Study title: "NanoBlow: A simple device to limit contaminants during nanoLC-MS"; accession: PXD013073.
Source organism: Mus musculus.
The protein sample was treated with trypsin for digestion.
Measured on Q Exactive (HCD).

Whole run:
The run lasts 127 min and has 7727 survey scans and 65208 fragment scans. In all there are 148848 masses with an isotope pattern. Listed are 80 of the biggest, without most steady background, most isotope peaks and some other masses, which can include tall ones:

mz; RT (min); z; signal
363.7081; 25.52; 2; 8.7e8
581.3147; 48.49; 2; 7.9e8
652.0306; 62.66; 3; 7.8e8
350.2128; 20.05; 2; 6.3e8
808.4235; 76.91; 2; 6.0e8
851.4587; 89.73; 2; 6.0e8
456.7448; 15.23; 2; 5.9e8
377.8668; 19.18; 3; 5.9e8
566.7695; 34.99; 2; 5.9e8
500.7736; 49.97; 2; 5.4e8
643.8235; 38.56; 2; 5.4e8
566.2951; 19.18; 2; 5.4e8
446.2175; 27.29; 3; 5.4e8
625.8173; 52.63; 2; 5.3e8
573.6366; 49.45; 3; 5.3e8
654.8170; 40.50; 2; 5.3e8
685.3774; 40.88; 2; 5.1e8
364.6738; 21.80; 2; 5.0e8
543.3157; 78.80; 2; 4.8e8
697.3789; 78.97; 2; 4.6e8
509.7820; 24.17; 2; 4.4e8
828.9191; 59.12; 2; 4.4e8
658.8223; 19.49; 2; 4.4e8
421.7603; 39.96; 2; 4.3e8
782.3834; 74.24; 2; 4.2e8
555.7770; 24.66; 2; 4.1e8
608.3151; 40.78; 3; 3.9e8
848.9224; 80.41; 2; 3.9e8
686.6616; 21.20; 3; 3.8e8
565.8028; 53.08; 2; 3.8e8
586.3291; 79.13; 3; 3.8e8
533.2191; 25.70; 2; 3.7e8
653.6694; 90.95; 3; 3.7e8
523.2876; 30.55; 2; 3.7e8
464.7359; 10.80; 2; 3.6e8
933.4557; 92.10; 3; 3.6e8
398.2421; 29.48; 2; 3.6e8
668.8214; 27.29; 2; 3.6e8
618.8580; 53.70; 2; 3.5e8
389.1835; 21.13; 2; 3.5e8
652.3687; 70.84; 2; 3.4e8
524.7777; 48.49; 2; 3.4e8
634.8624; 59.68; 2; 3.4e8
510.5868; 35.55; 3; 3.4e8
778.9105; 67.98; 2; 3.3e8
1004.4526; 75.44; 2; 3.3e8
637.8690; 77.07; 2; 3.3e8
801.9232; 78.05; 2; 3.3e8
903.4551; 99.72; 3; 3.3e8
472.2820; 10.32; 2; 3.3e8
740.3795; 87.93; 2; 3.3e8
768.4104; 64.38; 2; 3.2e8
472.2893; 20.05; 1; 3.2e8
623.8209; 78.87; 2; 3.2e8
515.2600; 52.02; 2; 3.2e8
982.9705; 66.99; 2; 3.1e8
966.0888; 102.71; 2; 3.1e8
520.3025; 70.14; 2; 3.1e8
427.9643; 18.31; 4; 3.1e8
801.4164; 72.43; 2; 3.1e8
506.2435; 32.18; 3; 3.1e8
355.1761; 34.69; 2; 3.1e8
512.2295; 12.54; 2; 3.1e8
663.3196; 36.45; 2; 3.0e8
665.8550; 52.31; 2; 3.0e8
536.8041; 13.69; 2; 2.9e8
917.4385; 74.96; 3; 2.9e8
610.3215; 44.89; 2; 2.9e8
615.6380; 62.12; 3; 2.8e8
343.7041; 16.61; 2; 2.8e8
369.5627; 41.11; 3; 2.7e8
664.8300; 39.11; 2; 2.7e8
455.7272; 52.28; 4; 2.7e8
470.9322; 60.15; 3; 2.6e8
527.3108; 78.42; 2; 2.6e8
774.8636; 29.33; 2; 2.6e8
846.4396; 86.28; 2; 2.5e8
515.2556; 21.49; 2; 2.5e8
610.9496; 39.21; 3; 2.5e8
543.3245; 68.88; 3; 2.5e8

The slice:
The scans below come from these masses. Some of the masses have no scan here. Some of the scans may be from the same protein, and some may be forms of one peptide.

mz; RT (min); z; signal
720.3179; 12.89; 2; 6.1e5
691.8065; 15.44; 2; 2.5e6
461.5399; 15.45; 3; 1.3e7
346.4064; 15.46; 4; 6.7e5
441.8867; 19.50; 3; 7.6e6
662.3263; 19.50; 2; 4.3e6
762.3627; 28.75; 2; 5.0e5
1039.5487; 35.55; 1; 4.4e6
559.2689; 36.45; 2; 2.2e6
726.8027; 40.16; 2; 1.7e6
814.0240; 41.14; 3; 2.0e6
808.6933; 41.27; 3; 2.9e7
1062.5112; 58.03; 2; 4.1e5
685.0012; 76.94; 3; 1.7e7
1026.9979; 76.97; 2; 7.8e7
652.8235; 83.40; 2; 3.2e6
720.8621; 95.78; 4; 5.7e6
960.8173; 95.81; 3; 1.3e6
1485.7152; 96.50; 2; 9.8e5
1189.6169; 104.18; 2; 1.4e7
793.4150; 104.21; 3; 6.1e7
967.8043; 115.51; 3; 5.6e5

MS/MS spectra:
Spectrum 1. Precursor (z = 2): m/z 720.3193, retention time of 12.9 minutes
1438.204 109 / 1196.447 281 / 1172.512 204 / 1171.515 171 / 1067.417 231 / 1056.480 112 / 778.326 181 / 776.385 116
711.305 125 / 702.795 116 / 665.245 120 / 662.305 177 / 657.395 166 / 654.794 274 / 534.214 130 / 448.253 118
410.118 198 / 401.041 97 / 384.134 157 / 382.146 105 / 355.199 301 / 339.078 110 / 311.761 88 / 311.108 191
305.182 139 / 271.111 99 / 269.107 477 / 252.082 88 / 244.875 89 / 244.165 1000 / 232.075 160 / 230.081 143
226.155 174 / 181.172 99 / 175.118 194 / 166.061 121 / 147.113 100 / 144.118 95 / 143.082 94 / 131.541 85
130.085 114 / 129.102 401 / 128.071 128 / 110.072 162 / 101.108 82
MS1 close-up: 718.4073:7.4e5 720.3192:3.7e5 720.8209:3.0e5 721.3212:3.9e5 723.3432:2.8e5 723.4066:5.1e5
Peak assignments:
m/z 244.17: y_2
m/z 269.11: b_2
m/z 129.10: y_1-H2O
m/z 355.20: y_3-H2O
m/z 1196.45: b_10
m/z 654.79: y_11^2+
m/z 1067.42: b_9
m/z 1172.51: y_10 isotope
m/z 778.33: b_6
m/z 662.31: y_6
m/z 226.16: y_2-H2O
m/z 1171.52: y_10
m/z 110.07: imm H
m/z 384.13: b_3
m/z 534.21: b_9^2+
m/z 711.31: precursor-H2O^2+
m/z 665.25: b_5
m/z 130.09: y_1-NH3
m/z 1056.48: y_9
m/z 147.11: y_1
m/z 101.11: imm K
Leading candidate: MHDSH[Carbamidomethyl]LSSDEPK
Assignment confidence: 75%
Protein: Excitatory amino acid transporter 2 (Slc1a2, P43006), if the peptide is right

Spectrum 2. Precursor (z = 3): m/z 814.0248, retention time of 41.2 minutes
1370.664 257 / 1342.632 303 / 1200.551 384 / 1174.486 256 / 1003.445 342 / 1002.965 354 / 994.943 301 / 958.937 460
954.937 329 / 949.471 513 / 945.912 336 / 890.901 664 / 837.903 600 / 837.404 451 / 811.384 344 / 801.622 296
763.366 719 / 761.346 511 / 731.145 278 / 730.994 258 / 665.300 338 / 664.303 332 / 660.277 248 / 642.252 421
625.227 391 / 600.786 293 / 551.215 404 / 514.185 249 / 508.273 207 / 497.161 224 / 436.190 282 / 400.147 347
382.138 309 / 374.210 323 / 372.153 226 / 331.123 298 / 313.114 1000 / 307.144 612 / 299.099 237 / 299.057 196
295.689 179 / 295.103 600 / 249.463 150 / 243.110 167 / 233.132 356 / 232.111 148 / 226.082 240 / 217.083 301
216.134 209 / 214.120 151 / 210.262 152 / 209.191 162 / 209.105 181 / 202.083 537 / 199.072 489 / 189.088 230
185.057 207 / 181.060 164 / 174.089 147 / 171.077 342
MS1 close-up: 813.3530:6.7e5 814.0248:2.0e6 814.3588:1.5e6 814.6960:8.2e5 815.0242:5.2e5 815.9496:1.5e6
Peak assignments: none made
Leading candidate: unidentified

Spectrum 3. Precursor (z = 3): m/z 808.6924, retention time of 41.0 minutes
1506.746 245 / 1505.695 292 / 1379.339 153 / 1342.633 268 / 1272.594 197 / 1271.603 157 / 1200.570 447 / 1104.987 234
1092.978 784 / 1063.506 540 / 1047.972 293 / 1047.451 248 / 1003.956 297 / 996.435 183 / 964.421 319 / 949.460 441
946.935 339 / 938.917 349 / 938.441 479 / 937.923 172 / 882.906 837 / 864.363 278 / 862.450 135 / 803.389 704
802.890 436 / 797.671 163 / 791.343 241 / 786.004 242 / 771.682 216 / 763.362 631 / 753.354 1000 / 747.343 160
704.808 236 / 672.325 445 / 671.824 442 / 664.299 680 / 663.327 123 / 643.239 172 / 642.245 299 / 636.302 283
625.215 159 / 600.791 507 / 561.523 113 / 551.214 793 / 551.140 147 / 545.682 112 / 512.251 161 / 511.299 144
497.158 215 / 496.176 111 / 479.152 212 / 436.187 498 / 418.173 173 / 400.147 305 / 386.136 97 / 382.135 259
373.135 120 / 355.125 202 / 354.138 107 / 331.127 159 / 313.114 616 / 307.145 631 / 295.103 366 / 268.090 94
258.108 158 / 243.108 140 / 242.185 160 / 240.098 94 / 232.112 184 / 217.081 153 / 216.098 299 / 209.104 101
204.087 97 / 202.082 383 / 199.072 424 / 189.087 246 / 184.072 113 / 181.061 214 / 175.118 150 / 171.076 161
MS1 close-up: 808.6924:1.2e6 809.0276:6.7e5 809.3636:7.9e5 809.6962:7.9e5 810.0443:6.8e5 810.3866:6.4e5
Peak assignments:
m/z 753.35: y_13^2+
m/z 882.91: y_15^2+
m/z 551.21: y_4
m/z 803.39: y_14^2+ isotope
m/z 664.30: y_5
m/z 763.36: y_6
m/z 307.15: y_2
m/z 313.11: b_3-H2O
m/z 1063.51: y_9
m/z 600.79: y_10^2+
m/z 436.19: y_3
m/z 1200.57: y_10
m/z 672.33: y_12^2+ isotope
m/z 671.82: y_12^2+
m/z 949.46: y_8
m/z 802.89: y_14^2+
m/z 199.07: b_2-H2O
m/z 202.08: int SN
m/z 946.94: y_16^2+
m/z 400.15: b_4-H2O
m/z 642.25: b_6-H2O
m/z 1003.96: y_17^2+
m/z 1505.70: y_13
m/z 636.30: y_11^2+
m/z 1342.63: y_12
m/z 189.09: a_2
m/z 418.17: y_3-H2O
m/z 937.92: y_16-H2O^2+
m/z 643.24: b_6-NH3
m/z 331.13: b_3
m/z 1271.60: y_11
m/z 217.08: b_2
m/z 243.11: int NQ
m/z 862.45: y_7
m/z 184.07: int SN-H2O
m/z 209.10: int AH
Leading candidate: ESNSNQC[Carbamidomethyl]VYAAHNSVVIDEC[Carbamidomethyl]K
Assignment confidence: 99%
Protein: Excitatory amino acid transporter 2 (Slc1a2, P43006)

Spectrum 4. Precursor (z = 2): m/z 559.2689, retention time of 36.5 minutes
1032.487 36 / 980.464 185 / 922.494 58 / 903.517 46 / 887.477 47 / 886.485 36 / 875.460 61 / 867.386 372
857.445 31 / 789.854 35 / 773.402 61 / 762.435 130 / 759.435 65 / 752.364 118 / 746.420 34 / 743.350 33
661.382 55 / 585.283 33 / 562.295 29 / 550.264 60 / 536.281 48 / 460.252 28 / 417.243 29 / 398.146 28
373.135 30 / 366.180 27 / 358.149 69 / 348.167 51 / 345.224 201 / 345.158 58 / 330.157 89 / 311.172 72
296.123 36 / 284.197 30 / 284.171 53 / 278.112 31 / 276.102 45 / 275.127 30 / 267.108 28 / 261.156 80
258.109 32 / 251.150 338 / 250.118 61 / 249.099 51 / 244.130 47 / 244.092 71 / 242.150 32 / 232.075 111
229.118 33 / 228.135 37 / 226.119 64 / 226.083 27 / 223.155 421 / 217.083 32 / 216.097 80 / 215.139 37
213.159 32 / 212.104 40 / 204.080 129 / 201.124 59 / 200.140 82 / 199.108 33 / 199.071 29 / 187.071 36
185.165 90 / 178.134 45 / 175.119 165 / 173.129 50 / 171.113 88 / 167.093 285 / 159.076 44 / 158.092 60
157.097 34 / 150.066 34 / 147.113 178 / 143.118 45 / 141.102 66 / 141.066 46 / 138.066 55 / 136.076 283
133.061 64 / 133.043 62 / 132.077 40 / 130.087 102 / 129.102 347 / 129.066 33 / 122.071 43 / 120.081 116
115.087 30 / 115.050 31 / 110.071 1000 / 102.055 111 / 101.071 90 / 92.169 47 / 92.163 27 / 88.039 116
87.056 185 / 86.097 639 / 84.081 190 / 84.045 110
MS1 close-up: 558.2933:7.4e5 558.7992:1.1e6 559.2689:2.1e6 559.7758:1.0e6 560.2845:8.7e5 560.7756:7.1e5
Peak assignments:
m/z 110.07: imm H
m/z 86.10: imm L/I
m/z 223.16: a_2
m/z 867.39: y_7
m/z 251.15: b_2
m/z 136.08: imm Y
m/z 345.22: y_3
m/z 980.46: y_8
m/z 175.12: y_1
m/z 752.36: y_6
m/z 88.04: imm D
m/z 102.06: imm E
m/z 84.05: imm E-H2O
m/z 171.11: int LG
m/z 550.26: precursor-H2O^2+
m/z 158.09: y_1-NH3
m/z 201.12: int LD-CO
m/z 348.17: b_3-H2O
m/z 143.12: int LG-CO
m/z 229.12: int LD
m/z 460.25: y_4
m/z 366.18: b_3
Leading candidate: HLDYEDLGR
Assignment confidence: 99%
Protein: Cholesterol 24-hydroxylase (Cyp46a1, Q9WVK8)

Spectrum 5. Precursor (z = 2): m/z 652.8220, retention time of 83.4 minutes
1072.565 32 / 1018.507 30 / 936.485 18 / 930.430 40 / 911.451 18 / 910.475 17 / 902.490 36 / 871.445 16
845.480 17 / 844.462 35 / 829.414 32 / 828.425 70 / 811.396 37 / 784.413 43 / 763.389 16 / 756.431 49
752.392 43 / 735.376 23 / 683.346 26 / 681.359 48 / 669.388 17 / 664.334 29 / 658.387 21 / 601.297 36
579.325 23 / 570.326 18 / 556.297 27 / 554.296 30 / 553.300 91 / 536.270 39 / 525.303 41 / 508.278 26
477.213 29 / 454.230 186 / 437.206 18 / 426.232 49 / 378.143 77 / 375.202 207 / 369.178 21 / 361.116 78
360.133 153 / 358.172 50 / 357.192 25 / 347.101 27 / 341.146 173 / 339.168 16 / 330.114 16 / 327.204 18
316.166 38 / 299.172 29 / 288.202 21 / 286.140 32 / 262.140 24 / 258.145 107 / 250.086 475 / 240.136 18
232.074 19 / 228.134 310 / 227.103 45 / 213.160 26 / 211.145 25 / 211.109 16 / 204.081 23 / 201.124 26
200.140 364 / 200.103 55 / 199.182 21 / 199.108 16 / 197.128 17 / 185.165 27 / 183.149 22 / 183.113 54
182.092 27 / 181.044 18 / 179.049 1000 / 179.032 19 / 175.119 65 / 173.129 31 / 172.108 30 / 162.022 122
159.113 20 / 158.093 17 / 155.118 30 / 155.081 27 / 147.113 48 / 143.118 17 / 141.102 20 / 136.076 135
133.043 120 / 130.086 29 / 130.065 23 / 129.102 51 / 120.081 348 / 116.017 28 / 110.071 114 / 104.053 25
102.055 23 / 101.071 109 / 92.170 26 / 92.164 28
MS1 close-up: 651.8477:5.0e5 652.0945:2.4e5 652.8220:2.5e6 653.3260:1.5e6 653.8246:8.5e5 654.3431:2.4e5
Peak assignments:
m/z 179.05: y_1
m/z 250.09: y_2
m/z 200.14: a_2
m/z 120.08: imm F
m/z 228.13: b_2
m/z 375.20: b_3
m/z 454.23: int PENL
m/z 341.15: int PEN
m/z 360.13: y_3-H2O
m/z 133.04: imm C(cam)
m/z 101.07: imm Q
m/z 553.30: int PENLV
m/z 361.12: y_3-NH3
m/z 378.14: y_3
m/z 828.43: b_7
m/z 200.10: int QA
m/z 681.36: int PENLVQ
m/z 227.10: int PE
m/z 930.43: y_8
m/z 811.40: b_7-NH3
m/z 601.30: b_5
m/z 172.11: int QA-CO
m/z 477.21: y_4
m/z 299.17: int VQA
m/z 185.17: int LV-CO
m/z 213.16: int LV
m/z 357.19: b_3-H2O
m/z 102.06: imm E
m/z 232.07: y_2-H2O
m/z 327.20: int NLV
m/z 910.48: b_8-NH3
m/z 199.11: int PE-CO
m/z 211.11: b_2-NH3
Leading candidate: NLFPENLVQAC[Carbamidomethyl]
Assignment confidence: 99%
Protein: Excitatory amino acid transporter 2 (Slc1a2, P43006)

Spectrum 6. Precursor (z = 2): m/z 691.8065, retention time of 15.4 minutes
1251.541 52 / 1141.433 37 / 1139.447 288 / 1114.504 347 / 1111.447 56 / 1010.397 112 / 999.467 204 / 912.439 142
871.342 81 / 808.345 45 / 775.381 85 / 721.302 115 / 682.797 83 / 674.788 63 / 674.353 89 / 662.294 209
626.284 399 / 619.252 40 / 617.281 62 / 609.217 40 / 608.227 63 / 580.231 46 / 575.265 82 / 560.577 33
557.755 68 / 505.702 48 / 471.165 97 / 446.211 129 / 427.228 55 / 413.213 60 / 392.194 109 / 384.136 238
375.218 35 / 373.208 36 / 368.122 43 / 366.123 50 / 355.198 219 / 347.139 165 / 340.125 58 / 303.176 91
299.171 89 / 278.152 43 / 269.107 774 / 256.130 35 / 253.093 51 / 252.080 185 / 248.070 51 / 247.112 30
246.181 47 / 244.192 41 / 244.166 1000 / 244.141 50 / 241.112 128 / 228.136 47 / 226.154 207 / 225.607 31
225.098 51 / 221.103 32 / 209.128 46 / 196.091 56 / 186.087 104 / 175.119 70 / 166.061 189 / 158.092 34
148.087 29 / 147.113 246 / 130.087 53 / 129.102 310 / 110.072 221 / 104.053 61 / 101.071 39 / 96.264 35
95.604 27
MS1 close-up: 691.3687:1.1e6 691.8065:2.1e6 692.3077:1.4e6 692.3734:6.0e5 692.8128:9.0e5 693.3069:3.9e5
Peak assignments:
m/z 244.17: y_2
m/z 269.11: b_2
m/z 626.28: y_11^2+
m/z 1114.50: y_10
m/z 129.10: y_1-H2O
m/z 1139.45: b_10
m/z 147.11: y_1
m/z 384.14: b_3
m/z 110.07: imm H
m/z 355.20: y_3-H2O
m/z 662.29: y_6
m/z 226.15: y_2-H2O
m/z 999.47: y_9
m/z 912.44: y_8
m/z 241.11: a_2
m/z 721.30: b_6
m/z 1010.40: b_9
m/z 471.17: b_4
m/z 775.38: y_7
m/z 682.80: precursor-H2O^2+
m/z 575.27: y_5
m/z 557.76: y_10^2+
m/z 608.23: b_5
m/z 617.28: y_11-H2O^2+
m/z 104.05: imm M
m/z 340.13: int HDS
m/z 1111.45: a_10
m/z 130.09: y_1-NH3
m/z 253.09: int HD
m/z 225.10: int SH
m/z 366.12: b_3-H2O
m/z 505.70: b_9^2+
m/z 580.23: a_5
m/z 808.35: b_7
m/z 373.21: y_3
Leading candidate: MHDSHLSSDEPK
Assignment confidence: 99%
Protein: Excitatory amino acid transporter 2 (Slc1a2, P43006)

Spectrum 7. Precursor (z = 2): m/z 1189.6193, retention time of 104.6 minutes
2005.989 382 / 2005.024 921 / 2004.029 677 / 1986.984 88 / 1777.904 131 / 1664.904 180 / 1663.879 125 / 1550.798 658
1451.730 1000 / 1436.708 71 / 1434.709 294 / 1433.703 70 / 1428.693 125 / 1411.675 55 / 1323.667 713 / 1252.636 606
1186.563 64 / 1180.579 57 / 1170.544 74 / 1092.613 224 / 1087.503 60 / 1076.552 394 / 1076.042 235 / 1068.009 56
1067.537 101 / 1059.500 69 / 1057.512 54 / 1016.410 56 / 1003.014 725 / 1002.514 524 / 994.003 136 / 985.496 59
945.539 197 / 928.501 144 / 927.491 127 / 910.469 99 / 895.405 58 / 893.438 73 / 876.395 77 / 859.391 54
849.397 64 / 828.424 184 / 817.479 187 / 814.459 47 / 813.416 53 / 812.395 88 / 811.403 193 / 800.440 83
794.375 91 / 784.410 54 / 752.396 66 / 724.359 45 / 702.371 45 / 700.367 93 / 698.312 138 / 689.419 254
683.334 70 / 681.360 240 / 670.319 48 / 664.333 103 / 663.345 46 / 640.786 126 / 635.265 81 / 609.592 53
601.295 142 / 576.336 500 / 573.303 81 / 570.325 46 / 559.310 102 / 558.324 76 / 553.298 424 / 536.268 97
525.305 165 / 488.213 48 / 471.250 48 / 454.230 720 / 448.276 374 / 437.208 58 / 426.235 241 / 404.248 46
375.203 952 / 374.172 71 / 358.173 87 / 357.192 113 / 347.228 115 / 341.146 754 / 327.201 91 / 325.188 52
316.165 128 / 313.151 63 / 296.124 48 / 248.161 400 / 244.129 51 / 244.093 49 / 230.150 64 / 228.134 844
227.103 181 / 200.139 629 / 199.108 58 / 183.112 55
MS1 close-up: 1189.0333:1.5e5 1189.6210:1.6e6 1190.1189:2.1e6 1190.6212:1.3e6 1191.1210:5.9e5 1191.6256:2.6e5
Compared with scan 5, the neutral mass is about 1073.59 Da heavier. The peaks in common include scan 5's b_2, b_3, b_5 and b_7. Shifted by that mass: scan 5's y_1 to 1252.64 (y_10 here), y_2 to 1323.67 (y_11 here), y_3 to 1451.73 (y_12 here), y_4 to 1550.80 (y_13 here), y_8 to 2004.03 (y_17 here).
Peak assignments:
m/z 1451.73: y_12
m/z 375.20: b_3
m/z 2005.02: y_17 isotope
m/z 228.13: b_2
m/z 341.15: int PEN
m/z 1003.01: y_17^2+ isotope
m/z 454.23: int PENL
m/z 1323.67: y_11
m/z 2004.03: y_17
m/z 1550.80: y_13
m/z 200.14: a_2
m/z 1252.64: y_10
m/z 1002.51: y_17^2+
m/z 576.34: y_5
m/z 553.30: int PENLV
m/z 248.16: y_2
m/z 1076.55: y_18^2+ isotope
m/z 448.28: y_4
m/z 1434.71: y_12-NH3
m/z 689.42: y_6
m/z 681.36: int PENLVQ
m/z 1076.04: y_18^2+
m/z 1092.61: y_9
m/z 945.54: y_8
m/z 811.40: b_7-NH3
m/z 817.48: y_7
m/z 828.42: b_7
m/z 227.10: int PE
m/z 928.50: y_8-NH3
m/z 601.30: b_5
m/z 698.31: b_6-NH3
m/z 994.00: y_17-NH3^2+
m/z 927.49: b_8
m/z 1663.88: y_14
m/z 347.23: y_3
m/z 357.19: b_3-H2O
m/z 559.31: y_5-NH3
m/z 1067.54: y_18-NH3^2+
m/z 910.47: b_8-NH3
m/z 327.20: int NLV
m/z 1986.98: y_17-NH3
m/z 358.17: b_3-NH3
m/z 800.44: y_7-NH3
m/z 573.30: a_5
m/z 558.32: y_5-H2O
m/z 374.17: int FPE
m/z 1433.70: b_12
m/z 230.15: y_2-H2O
m/z 199.11: int PE-CO
m/z 244.09: int EN
m/z 488.21: int FPEN
Leading candidate: NLFPENLVQAC[Carbamidomethyl]FQQIQTVTK
Assignment confidence: 99%
Protein: Excitatory amino acid transporter 2 (Slc1a2, P43006)

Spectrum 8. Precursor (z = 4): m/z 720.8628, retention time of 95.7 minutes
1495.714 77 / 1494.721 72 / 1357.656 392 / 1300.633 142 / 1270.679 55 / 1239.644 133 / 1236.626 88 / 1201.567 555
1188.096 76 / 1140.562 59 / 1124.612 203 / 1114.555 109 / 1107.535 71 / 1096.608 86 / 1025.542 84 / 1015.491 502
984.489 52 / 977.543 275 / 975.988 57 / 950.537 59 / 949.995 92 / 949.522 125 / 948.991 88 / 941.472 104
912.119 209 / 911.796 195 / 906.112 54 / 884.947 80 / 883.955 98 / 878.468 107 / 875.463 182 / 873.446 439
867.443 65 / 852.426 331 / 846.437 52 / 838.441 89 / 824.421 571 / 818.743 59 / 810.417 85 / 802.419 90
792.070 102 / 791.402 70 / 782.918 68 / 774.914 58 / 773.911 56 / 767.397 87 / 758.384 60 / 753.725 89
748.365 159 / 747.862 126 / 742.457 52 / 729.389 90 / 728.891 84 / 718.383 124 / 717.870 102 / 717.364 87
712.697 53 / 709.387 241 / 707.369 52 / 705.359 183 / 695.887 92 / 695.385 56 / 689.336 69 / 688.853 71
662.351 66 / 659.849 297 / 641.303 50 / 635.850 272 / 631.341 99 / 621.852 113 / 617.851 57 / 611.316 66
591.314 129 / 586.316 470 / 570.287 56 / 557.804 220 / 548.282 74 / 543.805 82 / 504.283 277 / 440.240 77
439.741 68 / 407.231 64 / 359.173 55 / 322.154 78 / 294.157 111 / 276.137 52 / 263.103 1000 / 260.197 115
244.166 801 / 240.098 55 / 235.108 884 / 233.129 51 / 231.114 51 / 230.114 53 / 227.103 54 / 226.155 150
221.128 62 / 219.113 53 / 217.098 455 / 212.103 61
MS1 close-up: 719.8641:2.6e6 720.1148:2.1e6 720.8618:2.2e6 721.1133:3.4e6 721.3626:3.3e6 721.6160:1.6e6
Peak assignments:
m/z 263.10: b_2
m/z 235.11: a_2
m/z 244.17: y_2
m/z 824.42: y_21^3+
m/z 1201.57: y_9
m/z 1015.49: y_8
m/z 873.45: y_22^3+
m/z 1357.66: y_11
m/z 852.43: y_7
m/z 504.28: y_4
m/z 912.12: b_23^3+
m/z 911.80: y_23^3+
m/z 705.36: y_6
m/z 748.37: y_12^2+ isotope
m/z 226.16: y_2-H2O
m/z 1300.63: y_10
m/z 591.31: y_5
m/z 747.86: y_12^2+
m/z 294.16: int VHG
m/z 792.07: y_20^3+
m/z 753.73: y_19^3+
m/z 1495.71: y_12 isotope
m/z 1494.72: y_12
m/z 611.32: int PDELR
m/z 407.23: y_3
Leading candidate: FDFPDELRPAVVHGVWYFNSPYPK
Assignment confidence: 99%
Protein: Myelin-associated glycoprotein (Mag, P20917)

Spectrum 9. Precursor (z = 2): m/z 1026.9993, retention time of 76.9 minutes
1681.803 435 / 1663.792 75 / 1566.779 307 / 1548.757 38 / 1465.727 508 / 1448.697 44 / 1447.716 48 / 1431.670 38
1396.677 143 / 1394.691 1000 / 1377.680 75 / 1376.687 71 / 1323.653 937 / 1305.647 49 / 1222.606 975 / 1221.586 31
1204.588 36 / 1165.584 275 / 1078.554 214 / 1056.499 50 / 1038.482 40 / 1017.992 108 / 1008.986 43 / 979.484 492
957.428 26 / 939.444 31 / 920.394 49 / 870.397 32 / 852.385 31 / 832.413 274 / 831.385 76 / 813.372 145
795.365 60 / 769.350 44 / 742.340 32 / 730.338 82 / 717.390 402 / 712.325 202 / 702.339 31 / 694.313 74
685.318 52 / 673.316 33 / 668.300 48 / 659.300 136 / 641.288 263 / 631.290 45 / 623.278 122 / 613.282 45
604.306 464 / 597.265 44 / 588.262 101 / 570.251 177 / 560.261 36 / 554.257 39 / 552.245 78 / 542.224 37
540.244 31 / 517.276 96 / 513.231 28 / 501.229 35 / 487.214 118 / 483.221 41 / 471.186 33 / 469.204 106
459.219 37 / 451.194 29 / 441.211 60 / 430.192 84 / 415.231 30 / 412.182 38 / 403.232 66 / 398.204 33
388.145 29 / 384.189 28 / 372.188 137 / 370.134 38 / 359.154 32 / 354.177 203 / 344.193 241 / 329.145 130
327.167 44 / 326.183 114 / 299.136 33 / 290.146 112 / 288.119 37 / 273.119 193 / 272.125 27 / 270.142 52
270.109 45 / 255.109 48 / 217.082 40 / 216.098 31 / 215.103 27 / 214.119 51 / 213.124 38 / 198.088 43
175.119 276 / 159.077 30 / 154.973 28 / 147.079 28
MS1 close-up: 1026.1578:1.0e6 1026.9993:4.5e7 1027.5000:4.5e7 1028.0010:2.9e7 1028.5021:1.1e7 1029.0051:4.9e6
Peak assignments:
m/z 1394.69: y_13
m/z 1222.61: y_11
m/z 1323.65: y_12
m/z 1465.73: y_14
m/z 979.48: y_8
m/z 604.31: y_5
m/z 1681.80: y_16
m/z 717.39: y_6
m/z 1566.78: y_15
m/z 175.12: y_1
m/z 1165.58: y_10
m/z 832.41: y_7
m/z 641.29: b_8-H2O
m/z 344.19: a_5
m/z 1078.55: y_9
m/z 354.18: b_5-H2O
m/z 712.33: b_9-H2O
m/z 273.12: b_4
m/z 570.25: b_7-H2O
m/z 813.37: b_10-H2O
m/z 372.19: b_5
m/z 659.30: b_8
m/z 329.15: int GGVD
m/z 487.21: b_6
m/z 290.15: y_2
m/z 1017.99: precursor-H2O^2+
m/z 469.20: b_6-H2O
m/z 588.26: b_7
m/z 517.28: y_4
m/z 430.19: int DISN
m/z 730.34: b_9
m/z 831.39: b_10
m/z 1663.79: y_16-H2O
m/z 1377.68: y_13-H2O isotope
m/z 1376.69: y_13-H2O
m/z 403.23: y_3
m/z 214.12: int GGV
m/z 1056.50: b_13-H2O
m/z 1305.65: y_12-H2O
m/z 255.11: b_4-H2O
m/z 1447.72: y_14-H2O
m/z 270.11: int DTA-H2O
m/z 1448.70: y_14-NH3
m/z 198.09: b_3-H2O
m/z 217.08: int DT
m/z 1548.76: y_15-H2O
m/z 1431.67: b_16-H2O
m/z 459.22: a_6
m/z 288.12: int DTA
m/z 1204.59: y_11-H2O
m/z 870.40: b_11-H2O
m/z 359.15: int DTAA
m/z 216.10: b_3
m/z 939.44: y_19-NH3^2+
m/z 702.34: a_9
m/z 1221.59: b_14
m/z 159.08: b_2
m/z 215.10: int VD
m/z 272.13: int GVD
m/z 957.43: b_12-H2O
Leading candidate: GTGGVDTAATGSVFDISNLDR
Assignment confidence: 99%
Protein: Creatine kinase U-type, mitochondrial (Ckmt1, P30275)

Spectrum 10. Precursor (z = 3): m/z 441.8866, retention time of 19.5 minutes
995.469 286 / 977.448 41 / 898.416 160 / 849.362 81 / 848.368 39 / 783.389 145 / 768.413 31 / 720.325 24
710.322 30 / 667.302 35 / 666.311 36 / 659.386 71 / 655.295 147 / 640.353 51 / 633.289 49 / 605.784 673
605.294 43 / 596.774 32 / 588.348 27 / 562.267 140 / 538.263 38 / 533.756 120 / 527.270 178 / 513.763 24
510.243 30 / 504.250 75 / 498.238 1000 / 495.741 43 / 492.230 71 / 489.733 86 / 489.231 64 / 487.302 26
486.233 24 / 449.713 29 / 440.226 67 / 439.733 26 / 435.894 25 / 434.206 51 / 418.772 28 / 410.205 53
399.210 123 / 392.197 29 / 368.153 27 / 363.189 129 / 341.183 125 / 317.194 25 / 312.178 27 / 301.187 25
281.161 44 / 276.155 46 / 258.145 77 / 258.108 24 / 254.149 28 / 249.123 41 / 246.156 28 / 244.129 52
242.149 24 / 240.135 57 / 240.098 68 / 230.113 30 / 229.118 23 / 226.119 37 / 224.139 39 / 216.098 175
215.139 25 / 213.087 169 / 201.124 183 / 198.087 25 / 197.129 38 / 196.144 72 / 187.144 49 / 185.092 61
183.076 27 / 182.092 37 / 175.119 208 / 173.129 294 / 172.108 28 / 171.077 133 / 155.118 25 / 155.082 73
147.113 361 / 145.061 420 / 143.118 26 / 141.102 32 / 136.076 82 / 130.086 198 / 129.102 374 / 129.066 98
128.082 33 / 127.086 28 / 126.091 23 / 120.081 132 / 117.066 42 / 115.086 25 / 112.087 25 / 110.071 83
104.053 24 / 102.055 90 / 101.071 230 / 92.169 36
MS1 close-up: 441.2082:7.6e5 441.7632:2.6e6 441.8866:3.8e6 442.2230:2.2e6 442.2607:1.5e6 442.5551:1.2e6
Peak assignments:
m/z 498.24: y_8^2+
m/z 605.78: y_11^2+
m/z 145.06: int SG
m/z 129.10: y_1-H2O
m/z 147.11: y_1
m/z 173.13: a_2
m/z 995.47: y_8
m/z 101.07: int GA-CO
m/z 130.09: y_1-NH3
m/z 201.12: b_2
m/z 216.10: int SGA
m/z 213.09: int PD
m/z 898.42: y_7
m/z 655.30: y_5
m/z 783.39: y_6
m/z 562.27: y_10^2+
m/z 363.19: y_3
m/z 341.18: int PDK
m/z 533.76: y_9^2+
m/z 129.07: int GA
m/z 102.06: imm E
m/z 136.08: imm Y
m/z 258.15: b_3
m/z 504.25: int PDKY
m/z 492.23: y_4
m/z 489.23: y_8-H2O^2+
m/z 185.09: int PD-CO
m/z 240.14: b_3-H2O
m/z 244.13: int DK
m/z 633.29: int PDKYE
m/z 276.16: y_2
m/z 117.07: int SG-CO
m/z 226.12: int GAP
m/z 596.77: y_11-H2O^2+
m/z 449.71: y_7^2+
m/z 392.20: y_6^2+
m/z 198.09: int SGA-H2O
m/z 720.33: int PDKYES
Leading candidate: ISGAPDKYESEK
Assignment confidence: 99%
Protein: Myelin-associated glycoprotein (Mag, P20917)

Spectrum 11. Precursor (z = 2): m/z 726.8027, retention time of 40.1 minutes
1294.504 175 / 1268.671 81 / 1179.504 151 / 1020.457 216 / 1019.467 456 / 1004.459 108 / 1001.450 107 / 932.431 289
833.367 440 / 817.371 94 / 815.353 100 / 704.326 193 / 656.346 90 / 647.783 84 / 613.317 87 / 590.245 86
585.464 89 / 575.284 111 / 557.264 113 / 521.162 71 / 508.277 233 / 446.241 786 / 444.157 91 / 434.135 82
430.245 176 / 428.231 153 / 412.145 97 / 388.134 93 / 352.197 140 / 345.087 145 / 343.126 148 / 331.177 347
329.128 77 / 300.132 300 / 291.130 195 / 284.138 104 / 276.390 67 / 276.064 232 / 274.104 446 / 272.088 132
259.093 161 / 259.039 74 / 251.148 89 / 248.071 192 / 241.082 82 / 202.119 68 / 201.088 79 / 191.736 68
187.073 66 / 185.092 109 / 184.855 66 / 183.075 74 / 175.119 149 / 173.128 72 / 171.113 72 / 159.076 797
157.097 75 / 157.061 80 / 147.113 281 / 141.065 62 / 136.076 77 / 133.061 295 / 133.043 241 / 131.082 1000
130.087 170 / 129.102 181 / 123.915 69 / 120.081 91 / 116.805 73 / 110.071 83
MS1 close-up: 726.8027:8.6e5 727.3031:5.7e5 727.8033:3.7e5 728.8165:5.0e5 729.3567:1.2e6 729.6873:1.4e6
Peak assignments:
m/z 131.08: a_2
m/z 159.08: b_2
m/z 446.24: y_3
m/z 1019.47: y_8
m/z 274.10: b_3
m/z 833.37: y_6
m/z 331.18: y_2-H2O
m/z 300.13: int PW[Oxidation]
m/z 932.43: y_7
m/z 147.11: y_1
m/z 133.04: imm C(cam)
m/z 276.06: int DC[Carbamidomethyl]
m/z 704.33: y_5
m/z 248.07: int C[Carbamidomethyl]S
m/z 129.10: y_1-H2O
m/z 1294.50: y_10
m/z 130.09: y_1-NH3
m/z 259.09: int EE
m/z 428.23: y_3-H2O
m/z 1179.50: y_9
m/z 557.26: y_4-H2O
m/z 575.28: y_4
m/z 1001.45: y_8-H2O
m/z 815.35: y_6-H2O
m/z 388.13: int EEE
m/z 590.25: y_9^2+
m/z 434.14: b_4
m/z 241.08: int EE-H2O
m/z 521.16: b_5
m/z 187.07: int AD
m/z 141.07: b_2-H2O
Leading candidate: SADC[Carbamidomethyl]SVEEEPW[Oxidation]K
Assignment confidence: 70%
Protein: Excitatory amino acid transporter 2 (Slc1a2, P43006), if the peptide is right

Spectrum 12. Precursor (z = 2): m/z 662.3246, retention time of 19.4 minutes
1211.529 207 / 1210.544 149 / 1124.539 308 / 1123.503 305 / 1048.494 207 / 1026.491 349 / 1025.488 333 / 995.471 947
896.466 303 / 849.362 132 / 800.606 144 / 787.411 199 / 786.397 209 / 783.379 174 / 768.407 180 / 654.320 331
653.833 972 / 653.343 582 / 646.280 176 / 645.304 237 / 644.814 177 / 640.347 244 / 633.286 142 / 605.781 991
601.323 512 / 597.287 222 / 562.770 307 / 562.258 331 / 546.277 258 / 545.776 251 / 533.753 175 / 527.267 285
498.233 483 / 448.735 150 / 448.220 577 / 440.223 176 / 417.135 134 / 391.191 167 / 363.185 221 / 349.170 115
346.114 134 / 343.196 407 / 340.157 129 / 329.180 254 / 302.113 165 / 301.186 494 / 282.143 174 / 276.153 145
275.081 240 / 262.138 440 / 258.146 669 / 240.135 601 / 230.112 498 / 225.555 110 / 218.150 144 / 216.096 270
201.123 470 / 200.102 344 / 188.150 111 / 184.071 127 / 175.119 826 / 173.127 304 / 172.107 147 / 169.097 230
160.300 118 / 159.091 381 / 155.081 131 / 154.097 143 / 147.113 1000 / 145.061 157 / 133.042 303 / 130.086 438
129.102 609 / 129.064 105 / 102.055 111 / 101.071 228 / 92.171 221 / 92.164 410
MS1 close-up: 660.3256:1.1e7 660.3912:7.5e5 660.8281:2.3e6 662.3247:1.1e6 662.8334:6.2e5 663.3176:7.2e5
The same neutral mass as scan 10, in a different charge state and at about the same time. Recurring here: that scan's y_2, y_3, y_6, y_8, y_8^2+, y_9^2+, y_10^2+ and y_11^2+.
Peak assignments:
m/z 147.11: y_1
m/z 605.78: y_11^2+
m/z 995.47: y_8
m/z 258.15: b_3
m/z 129.10: y_1-H2O
m/z 240.14: b_3-H2O
m/z 301.19: a_4
m/z 498.23: y_8^2+
m/z 201.12: b_2
m/z 130.09: y_1-NH3
m/z 562.26: y_10^2+
m/z 1123.50: y_10
m/z 173.13: a_2
m/z 216.10: int SGA
m/z 329.18: b_4
m/z 363.19: y_3
m/z 1048.49: b_10
m/z 533.75: y_9^2+
m/z 783.38: y_6
m/z 1210.54: y_11
m/z 276.15: y_2
m/z 633.29: int PDKYE
m/z 102.06: imm E
Leading candidate: ISGAPDKYESEK
Assignment confidence: 99%
Protein: Myelin-associated glycoprotein (Mag, P20917)

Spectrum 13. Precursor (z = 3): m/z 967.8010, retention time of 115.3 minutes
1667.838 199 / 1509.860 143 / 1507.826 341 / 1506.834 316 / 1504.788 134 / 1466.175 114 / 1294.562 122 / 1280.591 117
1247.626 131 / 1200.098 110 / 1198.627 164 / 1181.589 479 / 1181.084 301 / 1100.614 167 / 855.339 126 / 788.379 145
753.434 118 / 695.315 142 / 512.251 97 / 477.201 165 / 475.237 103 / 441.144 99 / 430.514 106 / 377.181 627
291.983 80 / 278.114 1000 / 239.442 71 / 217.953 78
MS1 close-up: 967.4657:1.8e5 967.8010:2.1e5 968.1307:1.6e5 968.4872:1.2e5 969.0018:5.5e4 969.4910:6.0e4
Peak assignments: none made
Leading candidate: unknown

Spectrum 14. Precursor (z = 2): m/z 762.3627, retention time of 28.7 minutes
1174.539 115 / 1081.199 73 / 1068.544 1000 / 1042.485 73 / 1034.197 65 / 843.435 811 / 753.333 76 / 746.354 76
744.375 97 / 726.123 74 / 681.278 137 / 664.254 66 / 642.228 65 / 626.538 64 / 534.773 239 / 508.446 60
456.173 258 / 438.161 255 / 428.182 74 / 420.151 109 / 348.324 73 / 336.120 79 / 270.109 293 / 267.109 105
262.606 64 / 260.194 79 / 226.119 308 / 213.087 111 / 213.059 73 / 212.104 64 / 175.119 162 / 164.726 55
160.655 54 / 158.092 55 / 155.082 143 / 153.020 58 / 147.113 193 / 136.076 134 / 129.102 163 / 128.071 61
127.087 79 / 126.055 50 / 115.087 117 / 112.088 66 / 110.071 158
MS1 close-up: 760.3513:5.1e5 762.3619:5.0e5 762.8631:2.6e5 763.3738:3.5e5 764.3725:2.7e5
Peak assignments:
m/z 1068.54: y_10
m/z 843.44: y_8
m/z 226.12: int PQ
m/z 270.11: b_3
m/z 456.17: b_5
m/z 438.16: b_5-H2O
m/z 534.77: y_10^2+
m/z 175.12: y_1
m/z 155.08: b_2
m/z 681.28: b_7
m/z 213.09: int PD
m/z 127.09: a_2
m/z 112.09: imm R-NH3
m/z 664.25: b_7-NH3
m/z 158.09: y_1-NH3
Leading candidate: GPDGEPQPGLESQGR
Assignment confidence: 90%
Protein: Voltage-dependent N-type calcium channel subunit alpha-1B (Cacna1b, O55017)

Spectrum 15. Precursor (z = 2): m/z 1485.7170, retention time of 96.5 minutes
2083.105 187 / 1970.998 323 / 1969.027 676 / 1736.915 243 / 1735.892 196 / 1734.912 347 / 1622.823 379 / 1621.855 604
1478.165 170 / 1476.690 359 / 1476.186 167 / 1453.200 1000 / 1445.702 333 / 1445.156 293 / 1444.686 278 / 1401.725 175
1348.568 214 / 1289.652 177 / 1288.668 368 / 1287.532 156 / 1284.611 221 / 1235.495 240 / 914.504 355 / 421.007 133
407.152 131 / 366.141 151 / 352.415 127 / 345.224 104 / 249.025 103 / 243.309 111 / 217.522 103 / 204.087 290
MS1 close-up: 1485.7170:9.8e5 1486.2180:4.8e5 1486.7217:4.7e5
Peak assignments:
m/z 1453.20: precursor-CH4SO^2+
m/z 1969.03: y_18
m/z 1621.86: y_15
m/z 1288.67: y_12
m/z 1476.69: precursor-NH3^2+
m/z 914.50: y_9
m/z 1734.91: y_16
m/z 1235.50: b_9
m/z 1348.57: b_10
m/z 2083.11: y_19
m/z 1401.73: y_13
m/z 1476.19: precursor-H2O^2+
m/z 407.15: b_3
m/z 345.22: y_3
Leading candidate: NYEFM[Oxidation]WNPHLGYILTC[Carbamidomethyl]PSNLGTGLR via the M+1 peak
Assignment confidence: 90%
Protein: Creatine kinase B-type (Ckb, Q04447)

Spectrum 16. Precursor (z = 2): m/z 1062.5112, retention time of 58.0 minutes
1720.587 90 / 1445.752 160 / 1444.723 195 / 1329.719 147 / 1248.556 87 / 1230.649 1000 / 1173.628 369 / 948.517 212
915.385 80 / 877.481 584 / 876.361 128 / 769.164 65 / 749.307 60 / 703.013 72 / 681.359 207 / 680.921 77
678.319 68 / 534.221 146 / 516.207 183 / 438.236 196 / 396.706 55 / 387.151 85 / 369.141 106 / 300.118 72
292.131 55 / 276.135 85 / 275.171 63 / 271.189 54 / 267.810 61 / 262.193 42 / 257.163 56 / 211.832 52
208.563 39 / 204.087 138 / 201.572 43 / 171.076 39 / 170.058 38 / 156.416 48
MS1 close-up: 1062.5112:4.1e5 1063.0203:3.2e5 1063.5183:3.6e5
Peak assignments:
m/z 1230.65: y_12
m/z 877.48: y_8
m/z 1173.63: y_11
m/z 948.52: y_9
m/z 681.36: y_6
m/z 438.24: y_3
m/z 1329.72: y_13
m/z 534.22: b_5-H2O
m/z 276.14: int FQ
m/z 387.15: b_4-H2O
m/z 300.12: b_3-H2O
m/z 275.17: y_2
m/z 257.16: y_2-H2O
m/z 292.13: int YQ
Leading candidate: ESTSFQDVGPQAPVGSVYQK
Assignment confidence: 90%
Protein: Drebrin-like protein (Dbnl, Q62418)

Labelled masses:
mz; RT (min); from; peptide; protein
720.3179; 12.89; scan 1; MHDSH[Carbamidomethyl]LSSDEPK (uncertain); Slc1a2, if the peptide is right
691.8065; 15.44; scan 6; MHDSHLSSDEPK; Slc1a2
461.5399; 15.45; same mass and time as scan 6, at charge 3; MHDSHLSSDEPK; Slc1a2
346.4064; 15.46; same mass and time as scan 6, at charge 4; MHDSHLSSDEPK; Slc1a2
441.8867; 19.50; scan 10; ISGAPDKYESEK; Mag
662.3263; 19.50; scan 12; ISGAPDKYESEK; Mag
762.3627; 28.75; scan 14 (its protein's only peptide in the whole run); GPDGEPQPGLESQGR; Cacna1b (rests on one peptide)
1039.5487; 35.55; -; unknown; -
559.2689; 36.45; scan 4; HLDYEDLGR; Cyp46a1
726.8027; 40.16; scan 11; SADC[Carbamidomethyl]SVEEEPW[Oxidation]K (uncertain); Slc1a2, if the peptide is right
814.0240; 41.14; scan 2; unknown; -
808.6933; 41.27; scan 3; ESNSNQC[Carbamidomethyl]VYAAHNSVVIDEC[Carbamidomethyl]K; Slc1a2
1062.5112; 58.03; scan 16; ESTSFQDVGPQAPVGSVYQK; Dbnl
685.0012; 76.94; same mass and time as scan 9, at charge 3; GTGGVDTAATGSVFDISNLDR; Ckmt1
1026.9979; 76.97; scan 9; GTGGVDTAATGSVFDISNLDR; Ckmt1
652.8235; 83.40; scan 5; NLFPENLVQAC[Carbamidomethyl]; Slc1a2
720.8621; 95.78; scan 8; FDFPDELRPAVVHGVWYFNSPYPK; Mag
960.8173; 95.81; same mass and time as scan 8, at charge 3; FDFPDELRPAVVHGVWYFNSPYPK; Mag
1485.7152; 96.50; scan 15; NYEFM[Oxidation]WNPHLGYILTC[Carbamidomethyl]PSNLGTGLR via the M+1 peak; Ckb
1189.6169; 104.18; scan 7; NLFPENLVQAC[Carbamidomethyl]FQQIQTVTK; Slc1a2
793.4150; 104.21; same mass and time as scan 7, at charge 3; NLFPENLVQAC[Carbamidomethyl]FQQIQTVTK; Slc1a2
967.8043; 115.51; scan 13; unknown; -

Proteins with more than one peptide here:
- Scans 3, 5, 6 and 7: 4 peptides of Excitatory amino acid transporter 2 (Slc1a2, P43006). These scans cover residues 18-29, 174-193 and 529-549 of its 572 residues. Scans 1 and 11 may belong here too.
- Scans 8, 10 and 12: 2 peptides of Myelin-associated glycoprotein (Mag, P20917). These scans cover residues 44-67 and 564-575 of its 627 residues.